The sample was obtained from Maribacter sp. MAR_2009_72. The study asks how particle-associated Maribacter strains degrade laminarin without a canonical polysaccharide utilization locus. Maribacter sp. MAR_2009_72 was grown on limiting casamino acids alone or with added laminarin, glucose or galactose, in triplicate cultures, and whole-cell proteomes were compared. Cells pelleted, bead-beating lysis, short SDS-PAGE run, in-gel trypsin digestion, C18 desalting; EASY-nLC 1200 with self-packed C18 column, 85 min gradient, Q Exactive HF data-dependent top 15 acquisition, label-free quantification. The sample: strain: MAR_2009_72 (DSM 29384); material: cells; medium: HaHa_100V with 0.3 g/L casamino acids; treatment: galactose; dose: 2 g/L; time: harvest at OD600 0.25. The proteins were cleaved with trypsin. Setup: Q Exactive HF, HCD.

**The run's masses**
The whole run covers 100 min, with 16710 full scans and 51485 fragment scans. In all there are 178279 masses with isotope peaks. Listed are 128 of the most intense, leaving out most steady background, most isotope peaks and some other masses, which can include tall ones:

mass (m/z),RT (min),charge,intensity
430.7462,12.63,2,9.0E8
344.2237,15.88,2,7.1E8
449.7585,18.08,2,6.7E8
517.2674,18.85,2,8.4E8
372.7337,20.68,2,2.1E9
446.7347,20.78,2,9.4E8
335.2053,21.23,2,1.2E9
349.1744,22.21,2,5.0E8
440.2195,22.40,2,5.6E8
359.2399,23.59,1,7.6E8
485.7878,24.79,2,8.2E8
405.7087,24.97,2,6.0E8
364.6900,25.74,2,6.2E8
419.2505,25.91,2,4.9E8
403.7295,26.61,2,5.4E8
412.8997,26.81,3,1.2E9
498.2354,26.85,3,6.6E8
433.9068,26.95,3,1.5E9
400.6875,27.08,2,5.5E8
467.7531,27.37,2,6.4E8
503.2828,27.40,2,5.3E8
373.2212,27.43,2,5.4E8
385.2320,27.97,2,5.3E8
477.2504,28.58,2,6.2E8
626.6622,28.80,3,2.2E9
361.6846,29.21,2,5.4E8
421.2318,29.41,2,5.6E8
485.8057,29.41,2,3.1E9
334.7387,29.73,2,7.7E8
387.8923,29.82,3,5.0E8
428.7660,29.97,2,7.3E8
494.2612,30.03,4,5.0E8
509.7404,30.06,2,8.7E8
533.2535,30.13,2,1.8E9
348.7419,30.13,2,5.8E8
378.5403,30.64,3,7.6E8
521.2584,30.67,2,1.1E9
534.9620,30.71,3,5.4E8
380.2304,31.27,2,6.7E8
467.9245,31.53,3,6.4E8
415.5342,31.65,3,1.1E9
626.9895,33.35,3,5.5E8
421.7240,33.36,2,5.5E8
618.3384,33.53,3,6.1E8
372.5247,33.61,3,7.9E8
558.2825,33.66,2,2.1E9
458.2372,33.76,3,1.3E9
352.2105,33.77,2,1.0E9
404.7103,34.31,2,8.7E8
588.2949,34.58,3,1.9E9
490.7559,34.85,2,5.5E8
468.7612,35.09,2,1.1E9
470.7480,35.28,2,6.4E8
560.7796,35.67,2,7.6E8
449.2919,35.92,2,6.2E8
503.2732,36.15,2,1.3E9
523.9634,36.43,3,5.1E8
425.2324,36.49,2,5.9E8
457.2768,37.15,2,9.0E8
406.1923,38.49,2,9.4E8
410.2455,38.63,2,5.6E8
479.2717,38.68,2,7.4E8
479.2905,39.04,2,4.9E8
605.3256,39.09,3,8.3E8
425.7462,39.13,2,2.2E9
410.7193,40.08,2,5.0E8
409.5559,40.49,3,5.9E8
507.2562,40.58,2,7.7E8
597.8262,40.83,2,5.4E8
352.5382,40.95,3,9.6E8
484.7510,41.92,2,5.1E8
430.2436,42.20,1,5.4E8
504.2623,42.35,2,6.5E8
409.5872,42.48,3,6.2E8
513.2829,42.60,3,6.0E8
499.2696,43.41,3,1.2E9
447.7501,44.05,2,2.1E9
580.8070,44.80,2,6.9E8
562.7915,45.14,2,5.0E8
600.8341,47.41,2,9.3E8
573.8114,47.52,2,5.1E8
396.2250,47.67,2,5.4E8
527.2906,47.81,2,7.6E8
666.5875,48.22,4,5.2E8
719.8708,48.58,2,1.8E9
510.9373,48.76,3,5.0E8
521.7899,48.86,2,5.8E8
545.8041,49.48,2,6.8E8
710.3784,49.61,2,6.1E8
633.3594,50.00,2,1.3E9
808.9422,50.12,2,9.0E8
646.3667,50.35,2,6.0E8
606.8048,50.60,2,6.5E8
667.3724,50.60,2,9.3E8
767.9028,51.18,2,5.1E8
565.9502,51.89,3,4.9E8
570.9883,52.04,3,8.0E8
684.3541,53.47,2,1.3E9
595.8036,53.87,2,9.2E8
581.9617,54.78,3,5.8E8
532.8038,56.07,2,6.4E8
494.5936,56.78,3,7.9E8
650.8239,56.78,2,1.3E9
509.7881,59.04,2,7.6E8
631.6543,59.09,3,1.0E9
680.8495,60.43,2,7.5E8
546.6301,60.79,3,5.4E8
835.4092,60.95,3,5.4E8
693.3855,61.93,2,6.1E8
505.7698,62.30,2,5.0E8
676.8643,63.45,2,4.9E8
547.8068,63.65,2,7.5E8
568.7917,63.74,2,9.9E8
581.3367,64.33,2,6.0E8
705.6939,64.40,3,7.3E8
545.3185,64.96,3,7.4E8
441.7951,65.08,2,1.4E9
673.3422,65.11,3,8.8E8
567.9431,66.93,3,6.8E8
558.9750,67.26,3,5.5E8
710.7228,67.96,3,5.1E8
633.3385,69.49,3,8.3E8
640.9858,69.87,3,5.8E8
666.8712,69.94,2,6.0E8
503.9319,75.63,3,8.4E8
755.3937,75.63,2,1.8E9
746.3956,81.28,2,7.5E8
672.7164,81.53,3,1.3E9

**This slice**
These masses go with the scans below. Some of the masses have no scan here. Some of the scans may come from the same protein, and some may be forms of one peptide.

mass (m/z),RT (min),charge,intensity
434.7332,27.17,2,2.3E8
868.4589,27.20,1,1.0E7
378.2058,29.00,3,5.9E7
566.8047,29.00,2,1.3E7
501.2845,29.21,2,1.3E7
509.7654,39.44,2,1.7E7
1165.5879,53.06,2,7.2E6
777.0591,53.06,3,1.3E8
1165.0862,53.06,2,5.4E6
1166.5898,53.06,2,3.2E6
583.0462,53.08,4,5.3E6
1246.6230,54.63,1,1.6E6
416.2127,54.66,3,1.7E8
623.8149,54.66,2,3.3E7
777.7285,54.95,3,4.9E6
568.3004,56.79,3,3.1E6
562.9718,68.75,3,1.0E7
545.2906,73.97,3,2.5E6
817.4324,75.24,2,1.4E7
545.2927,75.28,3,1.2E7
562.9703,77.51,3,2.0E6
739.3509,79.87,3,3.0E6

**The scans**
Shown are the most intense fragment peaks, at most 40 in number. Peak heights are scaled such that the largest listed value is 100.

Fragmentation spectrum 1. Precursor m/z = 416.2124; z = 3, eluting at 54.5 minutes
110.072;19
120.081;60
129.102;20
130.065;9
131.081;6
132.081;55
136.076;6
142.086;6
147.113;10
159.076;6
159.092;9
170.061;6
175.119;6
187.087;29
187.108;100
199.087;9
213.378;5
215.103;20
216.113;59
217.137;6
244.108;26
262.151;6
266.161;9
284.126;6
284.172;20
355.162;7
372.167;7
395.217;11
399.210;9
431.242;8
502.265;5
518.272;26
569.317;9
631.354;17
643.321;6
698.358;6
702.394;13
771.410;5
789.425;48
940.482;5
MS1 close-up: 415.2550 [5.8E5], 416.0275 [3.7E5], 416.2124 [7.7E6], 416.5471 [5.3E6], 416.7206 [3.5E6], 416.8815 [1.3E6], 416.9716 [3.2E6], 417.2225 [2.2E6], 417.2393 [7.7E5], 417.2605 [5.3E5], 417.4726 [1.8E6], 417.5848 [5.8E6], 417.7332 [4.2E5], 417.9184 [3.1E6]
Ranked matches:
#1 GWDVSALSFHK	99%
From: Enoyl-[acyl-carrier-protein] reductase [NADH] (SAMN05192540_3339, A0A1H4T2U1, Maribacter dokdonensis)
Matched peaks: 187.108 (internal VS), 120.081 (imm F), 216.113 (a2), 789.425 (y7), 244.108 (b2), 518.272 (y4), 215.103 (internal DV), 284.172 (y2), 129.102 (y1-H2O), 110.072 (imm H), 631.354 (y5), 702.394 (y6), 395.217 (y7++), 147.113 (y1), 266.161 (y2-H2O), 159.092 (imm W), 431.242 (y3), 372.167 (internal SFH), 131.081 (internal SA-CO), 159.076 (internal SA), 502.265 (y9++), 771.410 (y7-H2O)
Probably mixed in: FPFGFKELEGIHSR (4+), giving 175.119 (y1), 262.151 (y2), 399.210 (y3), 569.317 (y5), 698.358 (y6), 940.482 (y8)

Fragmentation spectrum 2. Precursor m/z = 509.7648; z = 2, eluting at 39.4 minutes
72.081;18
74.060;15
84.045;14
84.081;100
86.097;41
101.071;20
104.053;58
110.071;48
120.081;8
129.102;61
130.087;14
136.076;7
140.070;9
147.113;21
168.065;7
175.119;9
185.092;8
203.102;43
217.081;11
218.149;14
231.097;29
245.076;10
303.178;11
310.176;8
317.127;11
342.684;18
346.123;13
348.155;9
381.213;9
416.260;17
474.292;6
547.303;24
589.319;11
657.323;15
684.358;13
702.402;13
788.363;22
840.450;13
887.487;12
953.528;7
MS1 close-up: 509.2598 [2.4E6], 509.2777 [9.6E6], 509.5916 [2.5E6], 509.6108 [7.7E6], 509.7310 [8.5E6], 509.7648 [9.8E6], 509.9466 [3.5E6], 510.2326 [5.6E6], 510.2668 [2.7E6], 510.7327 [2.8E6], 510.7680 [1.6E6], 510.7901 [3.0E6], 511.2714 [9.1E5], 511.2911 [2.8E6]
Ranked matches:
#1 MGQIDE[Methyl]LAK	85%
From: Enoyl-[acyl-carrier-protein] reductase [NADH] (SAMN05192540_3339, A0A1H4T2U1, Maribacter dokdonensis)
Matched peaks: 84.081 (imm K-NH3), 129.102 (y1-H2O), 104.053 (imm M), 86.097 (imm L/I), 147.113 (y1), 101.071 (imm Q), 84.045 (imm Q-NH3), 130.087 (y1-NH3), 218.149 (y2), 702.402 (y6), 887.487 (y8), 317.127 (b3), 589.319 (y5), 474.292 (y4)

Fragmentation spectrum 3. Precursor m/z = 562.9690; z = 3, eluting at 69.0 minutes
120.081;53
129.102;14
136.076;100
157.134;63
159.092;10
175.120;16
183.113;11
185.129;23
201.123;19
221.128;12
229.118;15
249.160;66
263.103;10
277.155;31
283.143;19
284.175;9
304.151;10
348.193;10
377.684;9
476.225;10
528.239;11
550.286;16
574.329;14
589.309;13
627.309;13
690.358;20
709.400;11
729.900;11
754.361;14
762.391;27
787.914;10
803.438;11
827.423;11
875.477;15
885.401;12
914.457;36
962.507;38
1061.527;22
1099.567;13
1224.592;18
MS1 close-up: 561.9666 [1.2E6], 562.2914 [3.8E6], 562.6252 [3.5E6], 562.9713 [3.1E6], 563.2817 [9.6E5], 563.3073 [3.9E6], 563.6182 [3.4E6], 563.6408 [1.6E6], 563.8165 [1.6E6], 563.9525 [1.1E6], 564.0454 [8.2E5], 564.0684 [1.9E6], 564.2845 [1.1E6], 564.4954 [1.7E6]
Ranked matches:
#1 IDFVLHSIGMSVNVR	70%
#2 LDFVLHSIGMSVNVR	25%
From: Enoyl-[acyl-carrier-protein] reductase [NADH] (SAMN05192540_3339, A0A1H4T2U1, Maribacter dokdonensis)
Matched peaks (top candidate): 120.081 (imm F), 962.507 (y9), 762.391 (y7), 201.123 (a2), 550.286 (y10++), 175.120 (y1), 875.477 (y8), 229.118 (b2), 574.329 (y5), 1099.567 (y10), 729.900 (y13++), 348.193 (a3)

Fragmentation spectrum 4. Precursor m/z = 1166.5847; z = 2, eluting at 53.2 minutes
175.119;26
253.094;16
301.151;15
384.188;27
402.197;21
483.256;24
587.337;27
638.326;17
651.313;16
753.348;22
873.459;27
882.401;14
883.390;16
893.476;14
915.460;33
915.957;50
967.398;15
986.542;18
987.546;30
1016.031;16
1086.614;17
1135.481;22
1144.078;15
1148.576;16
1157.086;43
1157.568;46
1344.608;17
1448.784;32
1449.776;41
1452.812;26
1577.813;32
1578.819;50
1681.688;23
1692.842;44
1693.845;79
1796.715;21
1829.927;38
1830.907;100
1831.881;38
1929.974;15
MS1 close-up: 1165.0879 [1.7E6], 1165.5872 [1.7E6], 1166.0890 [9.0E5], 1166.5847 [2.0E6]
Ranked matches:
#1 TAQTVHDEGGTFVLTNAPIAMR via the M+3 peak	55%
#2 TAQTVHDEGGTFVLTN[Deamidated]APIAMR via the M+2 peak	30%
From: Enoyl-[acyl-carrier-protein] reductase [NADH] (SAMN05192540_3339, A0A1H4T2U1, Maribacter dokdonensis)
Matched peaks (top candidate): 987.546 (y9 13C), 587.337 (y5), 873.459 (y8), 384.188 (b4-H2O), 175.119 (y1), 483.256 (b5-H2O), 753.348 (b7), 402.197 (b4), 986.542 (y9), 638.326 (b6), 301.151 (b3), 882.401 (b8)

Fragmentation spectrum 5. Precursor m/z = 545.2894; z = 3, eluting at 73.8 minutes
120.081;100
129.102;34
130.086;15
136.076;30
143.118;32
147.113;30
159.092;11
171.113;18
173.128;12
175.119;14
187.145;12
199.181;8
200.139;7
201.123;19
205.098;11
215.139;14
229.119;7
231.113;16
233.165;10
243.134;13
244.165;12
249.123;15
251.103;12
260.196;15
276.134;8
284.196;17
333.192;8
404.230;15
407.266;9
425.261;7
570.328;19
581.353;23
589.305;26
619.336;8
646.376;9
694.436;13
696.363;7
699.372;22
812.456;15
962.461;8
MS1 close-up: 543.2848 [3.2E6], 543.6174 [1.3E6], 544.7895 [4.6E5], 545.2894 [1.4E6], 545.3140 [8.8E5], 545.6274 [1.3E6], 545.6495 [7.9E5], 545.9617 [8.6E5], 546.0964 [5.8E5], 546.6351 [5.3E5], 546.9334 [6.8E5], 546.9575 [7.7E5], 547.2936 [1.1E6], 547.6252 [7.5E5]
Ranked matches:
#1 GIIFGALDENSIAWK	90%
From: Enoyl-[acyl-carrier-protein] reductase [NADH] (SAMN05192540_3339, A0A1H4T2U1, Maribacter dokdonensis)
Matched peaks: 120.081 (imm F), 129.102 (y1-H2O), 143.118 (a2), 147.113 (y1), 171.113 (b2), 284.196 (b3), 130.086 (y1-NH3), 404.230 (y3), 159.092 (imm W), 276.134 (internal FGA), 333.192 (y2), 962.461 (y8)

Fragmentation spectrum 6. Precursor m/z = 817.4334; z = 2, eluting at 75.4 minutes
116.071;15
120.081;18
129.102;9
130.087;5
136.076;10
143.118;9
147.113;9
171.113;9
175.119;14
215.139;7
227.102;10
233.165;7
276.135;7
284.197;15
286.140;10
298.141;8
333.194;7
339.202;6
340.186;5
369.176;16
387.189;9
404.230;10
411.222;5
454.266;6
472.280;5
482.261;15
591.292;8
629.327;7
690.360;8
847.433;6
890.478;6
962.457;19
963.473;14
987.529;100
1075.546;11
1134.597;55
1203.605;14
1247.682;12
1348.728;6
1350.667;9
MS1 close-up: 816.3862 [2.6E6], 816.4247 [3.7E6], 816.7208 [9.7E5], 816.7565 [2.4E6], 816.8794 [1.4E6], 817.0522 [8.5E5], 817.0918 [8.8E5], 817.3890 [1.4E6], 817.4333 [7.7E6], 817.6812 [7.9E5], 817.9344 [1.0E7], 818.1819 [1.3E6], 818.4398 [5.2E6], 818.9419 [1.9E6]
Same neutral mass as scan 5, in a different charge state, but 2 min later. Recurring here: that scan's b2, b3, y1, y2, y3 and y8.
Ranked matches:
#1 GIIFGALDENSIAWK	99%
From: Enoyl-[acyl-carrier-protein] reductase [NADH] (SAMN05192540_3339, A0A1H4T2U1, Maribacter dokdonensis)
Matched peaks: 962.457 (y8), 120.081 (imm F), 284.197 (b3), 1203.605 (y11), 1075.546 (y9), 404.230 (y3), 147.113 (y1), 171.113 (b2), 129.102 (y1-H2O), 1350.667 (y12), 143.118 (a2), 333.194 (y2), 276.135 (internal FGA), 847.433 (y7), 130.087 (y1-NH3)

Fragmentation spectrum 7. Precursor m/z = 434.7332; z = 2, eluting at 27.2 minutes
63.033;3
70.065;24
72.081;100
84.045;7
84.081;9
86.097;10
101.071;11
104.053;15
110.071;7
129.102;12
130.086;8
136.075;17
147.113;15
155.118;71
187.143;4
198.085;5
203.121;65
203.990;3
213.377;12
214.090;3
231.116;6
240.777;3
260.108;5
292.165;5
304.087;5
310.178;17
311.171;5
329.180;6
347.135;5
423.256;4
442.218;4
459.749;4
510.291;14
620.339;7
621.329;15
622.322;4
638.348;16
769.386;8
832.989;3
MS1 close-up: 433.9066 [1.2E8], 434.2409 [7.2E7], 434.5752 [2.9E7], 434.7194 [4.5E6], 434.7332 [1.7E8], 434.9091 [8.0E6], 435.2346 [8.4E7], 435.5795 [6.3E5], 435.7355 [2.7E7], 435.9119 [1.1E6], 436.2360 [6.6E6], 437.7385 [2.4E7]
Ranked matches:
#1 VMQSLYK	99%
From: Enoyl-[acyl-carrier-protein] reductase [NADH] (SAMN05192540_3339, A0A1H4T2U1, Maribacter dokdonensis)
Matched peaks: 72.081 (imm V), 203.121 (a2), 136.075 (imm Y), 310.178 (y2), 638.348 (y5), 147.113 (y1), 621.329 (y5-NH3), 104.053 (imm M), 510.291 (y4), 129.102 (y1-H2O), 101.071 (imm Q), 86.097 (imm L/I), 84.081 (imm K-NH3), 769.386 (y6), 130.086 (y1-NH3), 84.045 (imm Q-NH3), 620.339 (y5-H2O), 329.180 (internal QSL), 231.116 (b2), 260.108 (internal MQ), 292.165 (y2-H2O), 347.135 (internal MQS), 311.171 (y5-NH3++), 423.256 (y3)

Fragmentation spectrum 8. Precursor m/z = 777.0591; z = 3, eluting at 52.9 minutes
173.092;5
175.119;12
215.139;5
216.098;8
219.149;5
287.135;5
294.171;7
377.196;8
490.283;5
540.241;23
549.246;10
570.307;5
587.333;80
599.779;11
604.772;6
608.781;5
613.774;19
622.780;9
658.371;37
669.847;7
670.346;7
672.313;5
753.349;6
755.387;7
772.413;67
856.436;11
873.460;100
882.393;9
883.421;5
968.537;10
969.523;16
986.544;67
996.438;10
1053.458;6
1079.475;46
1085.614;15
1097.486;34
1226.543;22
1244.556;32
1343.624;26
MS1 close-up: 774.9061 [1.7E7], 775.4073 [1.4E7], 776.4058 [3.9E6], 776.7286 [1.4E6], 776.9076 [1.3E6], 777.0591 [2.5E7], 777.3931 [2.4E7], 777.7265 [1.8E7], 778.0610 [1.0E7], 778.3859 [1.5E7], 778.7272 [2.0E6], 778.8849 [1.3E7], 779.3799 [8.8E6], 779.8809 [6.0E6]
Ranked matches:
#1 TAQTVHDEGGTFVLTNAPIAMR	99%
From: Enoyl-[acyl-carrier-protein] reductase [NADH] (SAMN05192540_3339, A0A1H4T2U1, Maribacter dokdonensis)
Matched peaks: 873.460 (y8), 587.333 (y5), 986.544 (y9), 772.413 (y7), 1079.475 (b11-H2O), 658.371 (y6), 1097.486 (b11), 1244.556 (b12), 1343.624 (b13), 540.241 (b11-H2O++), 1226.543 (b12-H2O), 613.774 (b12-H2O++), 969.523 (y9-NH3), 1085.614 (y10), 175.119 (y1), 856.436 (y8-NH3), 549.246 (b11++), 996.438 (b10), 968.537 (y9-H2O), 882.393 (b8), 622.780 (b12++), 377.196 (y3), 216.098 (internal TN), 755.387 (y7-NH3), 294.171 (y5++), 753.349 (b7), 287.135 (internal TNA), 173.092 (b2), 215.139 (internal LT), 570.307 (y5-NH3), 490.283 (y4), 672.313 (b13++)

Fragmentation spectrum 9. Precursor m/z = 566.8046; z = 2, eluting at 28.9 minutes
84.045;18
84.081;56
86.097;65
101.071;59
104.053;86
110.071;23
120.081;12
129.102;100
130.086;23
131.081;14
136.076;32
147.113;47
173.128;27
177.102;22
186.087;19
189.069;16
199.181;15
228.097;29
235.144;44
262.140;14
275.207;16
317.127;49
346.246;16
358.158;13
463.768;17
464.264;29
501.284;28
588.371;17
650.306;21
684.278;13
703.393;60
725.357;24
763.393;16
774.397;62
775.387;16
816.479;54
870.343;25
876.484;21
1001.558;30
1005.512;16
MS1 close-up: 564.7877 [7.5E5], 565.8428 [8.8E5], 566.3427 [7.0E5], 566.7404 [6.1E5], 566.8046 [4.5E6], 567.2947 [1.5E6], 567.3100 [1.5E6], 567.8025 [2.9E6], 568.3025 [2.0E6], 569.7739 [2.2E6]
Against scan 2, the neutral mass is about 114.08 Da heavier. Shared peaks include scan 2's b3 and y1. Moved by the same mass: that scan's y4 to 588.371 (y5 here), y5 to 703.393 (y6 here), y6 to 816.479 (y7 here), y8 to 1001.558 (y9 here).
Ranked matches:
#1 MGQIDELAKK	99%
From: Enoyl-[acyl-carrier-protein] reductase [NADH] (SAMN05192540_3339, A0A1H4T2U1, Maribacter dokdonensis)
Matched peaks: 129.102 (y1-H2O), 104.053 (imm M), 86.097 (imm L/I), 703.393 (y6), 101.071 (imm Q), 84.081 (imm K-NH3), 816.479 (y7), 317.127 (b3), 147.113 (y1), 1001.558 (y9), 464.264 (y8-NH3++), 501.284 (y9++), 130.086 (y1-NH3), 186.087 (internal GQ), 84.045 (imm E-H2O), 463.768 (y8-H2O++), 588.371 (y5), 189.069 (b2), 346.246 (y3), 275.207 (y2), 358.158 (internal IDE)

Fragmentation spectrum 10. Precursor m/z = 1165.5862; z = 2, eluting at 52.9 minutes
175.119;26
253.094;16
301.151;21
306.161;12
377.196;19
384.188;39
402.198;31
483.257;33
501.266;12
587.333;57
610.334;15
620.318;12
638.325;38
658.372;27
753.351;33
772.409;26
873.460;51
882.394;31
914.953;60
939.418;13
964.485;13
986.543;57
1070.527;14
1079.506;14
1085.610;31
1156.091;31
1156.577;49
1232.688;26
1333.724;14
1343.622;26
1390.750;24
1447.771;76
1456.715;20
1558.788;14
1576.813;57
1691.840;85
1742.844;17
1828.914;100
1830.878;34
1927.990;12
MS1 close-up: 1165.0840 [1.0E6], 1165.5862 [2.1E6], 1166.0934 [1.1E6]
Ranked matches:
#1 TAQTVHDEGGTFVLTNAPIAMR via the M+1 peak	99%
From: Enoyl-[acyl-carrier-protein] reductase [NADH] (SAMN05192540_3339, A0A1H4T2U1, Maribacter dokdonensis)
Matched peaks: 1828.914 (y17), 1691.840 (y16), 1447.771 (y14), 914.953 (y17++), 1576.813 (y15), 587.333 (y5), 986.543 (y9), 873.460 (y8), 1156.577 (parent-NH3++), 384.188 (b4-H2O), 638.325 (b6), 753.351 (b7), 483.257 (b5-H2O), 1085.610 (y10), 402.198 (b4), 882.394 (b8), 658.372 (y6), 1232.688 (y11), 1343.622 (b13), 175.119 (y1), 772.409 (y7), 1390.750 (y13), 301.151 (b3), 1456.715 (b14), 377.196 (y3), 1742.844 (b17), 253.094 (internal HD), 610.334 (a6), 1333.724 (y12), 1070.527 (y20-NH3++), 1558.788 (y15-H2O), 939.418 (b9), 964.485 (y18++), 501.266 (b5), 620.318 (b6-H2O), 306.161 (y2)

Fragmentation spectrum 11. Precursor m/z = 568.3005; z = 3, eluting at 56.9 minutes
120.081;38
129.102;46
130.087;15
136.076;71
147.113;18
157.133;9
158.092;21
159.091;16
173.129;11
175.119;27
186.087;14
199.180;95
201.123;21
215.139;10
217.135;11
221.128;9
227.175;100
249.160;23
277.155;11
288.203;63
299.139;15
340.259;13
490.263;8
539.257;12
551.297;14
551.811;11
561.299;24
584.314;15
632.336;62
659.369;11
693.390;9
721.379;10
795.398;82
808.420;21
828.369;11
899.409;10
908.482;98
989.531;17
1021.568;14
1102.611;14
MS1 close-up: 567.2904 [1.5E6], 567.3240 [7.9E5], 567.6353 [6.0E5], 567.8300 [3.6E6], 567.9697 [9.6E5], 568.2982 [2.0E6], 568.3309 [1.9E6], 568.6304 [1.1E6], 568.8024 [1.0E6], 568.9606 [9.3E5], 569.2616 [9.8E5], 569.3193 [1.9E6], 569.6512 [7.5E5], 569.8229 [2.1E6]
Ranked matches:
#1 IDFVLHSIGM[Oxidation]SVNVR	35%
#2 LDFVLHSIGM[Oxidation]SVNVR	15%
#3 FKPHVDAYNWAARK	15%
From: Enoyl-[acyl-carrier-protein] reductase [NADH] (SAMN05192540_3339, A0A1H4T2U1, Maribacter dokdonensis), if the peptide is right
Matched peaks (top candidate): 795.398 (y14++), 120.081 (imm F), 175.119 (y1), 201.123 (a2), 158.092 (y1-NH3), 721.379 (y6)

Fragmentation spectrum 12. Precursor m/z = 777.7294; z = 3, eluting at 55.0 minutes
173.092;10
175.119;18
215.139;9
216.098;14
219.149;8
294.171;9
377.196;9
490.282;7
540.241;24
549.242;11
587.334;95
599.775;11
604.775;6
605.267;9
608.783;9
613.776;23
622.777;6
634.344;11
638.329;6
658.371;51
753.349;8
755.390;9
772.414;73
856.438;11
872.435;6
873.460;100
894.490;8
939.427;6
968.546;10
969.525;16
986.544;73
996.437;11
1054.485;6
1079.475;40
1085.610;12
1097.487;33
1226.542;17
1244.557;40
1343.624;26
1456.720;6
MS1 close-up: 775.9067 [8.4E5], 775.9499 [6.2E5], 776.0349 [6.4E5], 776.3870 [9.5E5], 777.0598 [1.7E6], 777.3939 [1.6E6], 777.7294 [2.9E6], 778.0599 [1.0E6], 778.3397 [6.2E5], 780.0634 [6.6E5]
Ranked matches:
#1 TAQTVHDEGGTFVLTNAPIAMR via the M+2 peak	99%
From: Enoyl-[acyl-carrier-protein] reductase [NADH] (SAMN05192540_3339, A0A1H4T2U1, Maribacter dokdonensis)
Matched peaks: 873.460 (y8), 587.334 (y5), 772.414 (y7), 986.544 (y9), 658.371 (y6), 1079.475 (b11-H2O), 1244.557 (b12), 1097.487 (b11), 1343.624 (b13), 540.241 (b11-H2O++), 613.776 (b12-H2O++), 175.119 (y1), 1226.542 (b12-H2O), 969.525 (y9-NH3), 216.098 (internal TN), 1085.610 (y10), 549.242 (b11++), 996.437 (b10), 856.438 (y8-NH3), 968.546 (y9-H2O), 173.092 (b2), 755.390 (y7-NH3), 377.196 (y3), 294.171 (y5++), 215.139 (internal LT), 753.349 (b7), 490.282 (y4), 622.777 (b12++), 638.329 (b6), 1456.720 (b14), 939.427 (b9)

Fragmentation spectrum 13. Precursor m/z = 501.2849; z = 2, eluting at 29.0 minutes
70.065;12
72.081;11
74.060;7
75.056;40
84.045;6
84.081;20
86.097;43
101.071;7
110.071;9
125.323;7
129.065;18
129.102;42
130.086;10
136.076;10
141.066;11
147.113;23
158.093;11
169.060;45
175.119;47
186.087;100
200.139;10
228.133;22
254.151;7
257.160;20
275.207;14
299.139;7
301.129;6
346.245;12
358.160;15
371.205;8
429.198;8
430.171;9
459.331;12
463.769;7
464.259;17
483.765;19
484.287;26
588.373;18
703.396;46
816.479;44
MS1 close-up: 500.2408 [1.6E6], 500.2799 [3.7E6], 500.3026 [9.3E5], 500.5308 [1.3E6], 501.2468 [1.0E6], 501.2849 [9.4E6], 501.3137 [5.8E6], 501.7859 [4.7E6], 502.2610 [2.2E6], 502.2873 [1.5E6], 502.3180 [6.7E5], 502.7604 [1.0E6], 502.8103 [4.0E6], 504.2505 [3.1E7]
Compared with scan 9, this peptide measures about 131.04 Da lighter. Shared peaks include that scan's y1, y2, y3, y5, y6 and y7. Moved by the same mass: that scan's b3 to 186.087 (b2 here).
Ranked matches:
#1 GQIDELAKK	99%
From: Enoyl-[acyl-carrier-protein] reductase [NADH] (SAMN05192540_3339, A0A1H4T2U1, Maribacter dokdonensis)
Matched peaks: 186.087 (b2), 703.396 (y6), 169.060 (b2-NH3), 816.479 (y7), 86.097 (imm L/I), 129.102 (y1-H2O), 147.113 (y1), 84.081 (imm K-NH3), 588.373 (y5), 464.259 (y8-NH3++), 358.160 (internal IDE), 275.207 (y2), 346.245 (y3), 459.331 (y4), 158.093 (a2), 130.086 (y1-NH3), 200.139 (internal AK), 429.198 (internal DELA), 101.071 (imm Q), 463.769 (y8-H2O++), 84.045 (imm E-H2O)

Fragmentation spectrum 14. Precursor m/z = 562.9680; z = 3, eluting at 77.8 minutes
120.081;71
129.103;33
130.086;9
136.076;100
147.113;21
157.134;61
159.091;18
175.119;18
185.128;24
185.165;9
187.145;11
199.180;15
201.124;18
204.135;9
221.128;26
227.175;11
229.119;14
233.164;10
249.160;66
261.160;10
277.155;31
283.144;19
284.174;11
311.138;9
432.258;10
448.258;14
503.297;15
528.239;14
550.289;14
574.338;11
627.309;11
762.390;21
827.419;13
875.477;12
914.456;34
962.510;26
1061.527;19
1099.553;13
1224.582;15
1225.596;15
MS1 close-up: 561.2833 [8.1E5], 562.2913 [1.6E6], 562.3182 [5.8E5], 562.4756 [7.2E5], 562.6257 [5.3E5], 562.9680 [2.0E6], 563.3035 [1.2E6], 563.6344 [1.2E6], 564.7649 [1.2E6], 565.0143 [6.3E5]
Ranked matches:
#1 IDFVLHSIGMSVNVR	65%
#2 LDFVLHSIGMSVNVR	25%
From: Enoyl-[acyl-carrier-protein] reductase [NADH] (SAMN05192540_3339, A0A1H4T2U1, Maribacter dokdonensis)
Matched peaks (top candidate): 120.081 (imm F), 962.510 (y9), 762.390 (y7), 201.124 (a2), 175.119 (y1), 229.119 (b2), 550.289 (y10++), 875.477 (y8)

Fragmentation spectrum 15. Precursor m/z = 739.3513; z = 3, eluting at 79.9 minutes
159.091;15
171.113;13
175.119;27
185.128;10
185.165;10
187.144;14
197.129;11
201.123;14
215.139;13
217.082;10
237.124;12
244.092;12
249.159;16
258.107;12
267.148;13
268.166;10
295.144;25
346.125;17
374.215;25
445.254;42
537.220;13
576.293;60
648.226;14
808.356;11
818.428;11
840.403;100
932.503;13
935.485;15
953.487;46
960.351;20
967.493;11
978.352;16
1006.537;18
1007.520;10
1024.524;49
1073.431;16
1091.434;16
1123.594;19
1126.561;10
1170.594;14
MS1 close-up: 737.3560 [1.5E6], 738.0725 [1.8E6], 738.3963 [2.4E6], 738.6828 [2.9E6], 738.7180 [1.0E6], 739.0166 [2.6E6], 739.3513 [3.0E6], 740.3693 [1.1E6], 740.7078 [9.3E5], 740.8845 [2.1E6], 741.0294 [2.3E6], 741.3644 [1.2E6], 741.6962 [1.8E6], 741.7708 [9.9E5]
Ranked matches:
#1 ADAM[Oxidation]NEWGSIVALTYMAAQR via the M+2 peak	99%
From: Enoyl-[acyl-carrier-protein] reductase [NADH] (SAMN05192540_3339, A0A1H4T2U1, Maribacter dokdonensis)
Matched peaks: 840.403 (y7), 576.293 (y5), 1024.524 (y9), 953.487 (y8), 445.254 (y4), 175.119 (y1), 374.215 (y3), 960.351 (b9-H2O), 1123.594 (y10), 978.352 (b9), 1073.431 (b10-H2O), 1091.434 (b10), 159.091 (imm W), 935.485 (y8-H2O), 648.226 (b6), 187.144 (internal LT-CO), 201.123 (internal SI), 215.139 (internal LT), 171.113 (internal VA), 244.092 (internal NE), 258.107 (b3), 197.129 (internal LT-H2O), 185.128 (internal AL)

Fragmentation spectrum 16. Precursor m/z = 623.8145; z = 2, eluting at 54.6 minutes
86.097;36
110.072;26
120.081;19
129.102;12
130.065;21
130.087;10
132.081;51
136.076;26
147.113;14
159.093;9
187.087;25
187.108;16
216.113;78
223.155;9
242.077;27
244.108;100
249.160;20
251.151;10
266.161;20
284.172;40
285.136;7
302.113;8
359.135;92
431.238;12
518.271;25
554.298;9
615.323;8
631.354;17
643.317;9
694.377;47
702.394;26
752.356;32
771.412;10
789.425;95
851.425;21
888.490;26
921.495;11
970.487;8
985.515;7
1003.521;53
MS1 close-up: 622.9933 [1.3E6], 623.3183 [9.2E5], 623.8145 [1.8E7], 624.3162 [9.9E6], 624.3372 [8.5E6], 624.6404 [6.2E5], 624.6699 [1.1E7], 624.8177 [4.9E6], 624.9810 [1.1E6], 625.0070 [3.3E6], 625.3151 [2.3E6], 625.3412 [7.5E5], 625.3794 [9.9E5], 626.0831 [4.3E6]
The same neutral mass as scan 1, in a different charge state and at about the same time. Shared peaks include that scan's b2, y1, y2, y3, y4, y5, y6 and y7.
Ranked matches:
#1 GWDVSALSFHK	99%
From: Enoyl-[acyl-carrier-protein] reductase [NADH] (SAMN05192540_3339, A0A1H4T2U1, Maribacter dokdonensis)
Matched peaks: 244.108 (b2), 789.425 (y7), 359.135 (b3), 216.113 (a2), 1003.521 (y9), 284.172 (y2), 86.097 (imm L/I), 702.394 (y6), 110.072 (imm H), 888.490 (y8), 518.271 (y4), 266.161 (y2-H2O), 120.081 (imm F), 631.354 (y5), 187.108 (internal VS), 147.113 (y1), 129.102 (y1-H2O), 431.238 (y3), 130.087 (y1-NH3), 771.412 (y7-H2O), 159.093 (imm W), 302.113 (internal WD), 285.136 (internal FH), 985.515 (y9-H2O)

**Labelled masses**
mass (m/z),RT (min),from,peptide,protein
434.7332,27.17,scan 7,VMQSLYK,Enoyl-[acyl-carrier-protein] reductase [NADH] (A0A1H4T2U1)
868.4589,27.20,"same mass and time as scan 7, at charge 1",VMQSLYK,Enoyl-[acyl-carrier-protein] reductase [NADH] (A0A1H4T2U1)
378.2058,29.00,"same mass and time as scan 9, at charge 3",MGQIDELAKK,Enoyl-[acyl-carrier-protein] reductase [NADH] (A0A1H4T2U1)
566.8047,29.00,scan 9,MGQIDELAKK,Enoyl-[acyl-carrier-protein] reductase [NADH] (A0A1H4T2U1)
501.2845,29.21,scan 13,GQIDELAKK,Enoyl-[acyl-carrier-protein] reductase [NADH] (A0A1H4T2U1)
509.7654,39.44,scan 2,MGQIDE[Methyl]LAK,Enoyl-[acyl-carrier-protein] reductase [NADH] (A0A1H4T2U1)
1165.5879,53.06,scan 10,TAQTVHDEGGTFVLTNAPIAMR via the M+1 peak,Enoyl-[acyl-carrier-protein] reductase [NADH] (A0A1H4T2U1)
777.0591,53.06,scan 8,TAQTVHDEGGTFVLTNAPIAMR,Enoyl-[acyl-carrier-protein] reductase [NADH] (A0A1H4T2U1)
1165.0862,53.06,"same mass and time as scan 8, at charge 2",TAQTVHDEGGTFVLTNAPIAMR,Enoyl-[acyl-carrier-protein] reductase [NADH] (A0A1H4T2U1)
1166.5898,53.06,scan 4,TAQTVHDEGGTFVLTNAPIAMR via the M+3 peak (uncertain),Enoyl-[acyl-carrier-protein] reductase [NADH] (A0A1H4T2U1)
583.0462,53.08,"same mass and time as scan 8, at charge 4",TAQTVHDEGGTFVLTNAPIAMR,Enoyl-[acyl-carrier-protein] reductase [NADH] (A0A1H4T2U1)
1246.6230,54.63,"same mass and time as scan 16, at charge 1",GWDVSALSFHK,Enoyl-[acyl-carrier-protein] reductase [NADH] (A0A1H4T2U1)
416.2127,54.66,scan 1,GWDVSALSFHK,Enoyl-[acyl-carrier-protein] reductase [NADH] (A0A1H4T2U1)
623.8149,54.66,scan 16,GWDVSALSFHK,Enoyl-[acyl-carrier-protein] reductase [NADH] (A0A1H4T2U1)
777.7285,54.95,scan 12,TAQTVHDEGGTFVLTNAPIAMR via the M+2 peak,Enoyl-[acyl-carrier-protein] reductase [NADH] (A0A1H4T2U1)
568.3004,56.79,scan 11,IDFVLHSIGM[Oxidation]SVNVR (only a guess),"Enoyl-[acyl-carrier-protein] reductase [NADH] (A0A1H4T2U1), if the peptide is right"
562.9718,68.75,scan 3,IDFVLHSIGMSVNVR (I or L uncertain),Enoyl-[acyl-carrier-protein] reductase [NADH] (A0A1H4T2U1)
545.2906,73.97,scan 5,GIIFGALDENSIAWK,Enoyl-[acyl-carrier-protein] reductase [NADH] (A0A1H4T2U1)
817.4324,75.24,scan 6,GIIFGALDENSIAWK,Enoyl-[acyl-carrier-protein] reductase [NADH] (A0A1H4T2U1)
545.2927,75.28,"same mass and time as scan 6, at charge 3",GIIFGALDENSIAWK,Enoyl-[acyl-carrier-protein] reductase [NADH] (A0A1H4T2U1)
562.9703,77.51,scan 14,IDFVLHSIGMSVNVR (I or L uncertain),Enoyl-[acyl-carrier-protein] reductase [NADH] (A0A1H4T2U1)
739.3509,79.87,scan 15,ADAM[Oxidation]NEWGSIVALTYMAAQR via the M+2 peak,Enoyl-[acyl-carrier-protein] reductase [NADH] (A0A1H4T2U1)

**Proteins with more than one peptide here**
- Scans 1, 2, 3, 4, 5, 6, 7, 8, 9, 10, 12, 13, 14, 15 and 16: 9 peptides of Enoyl-[acyl-carrier-protein] reductase [NADH] (SAMN05192540_3339, A0A1H4T2U1, Maribacter dokdonensis). These scans cover residues 11-57, 88-102 and 118-155 of its 268 residues. Scan 11 may belong here too.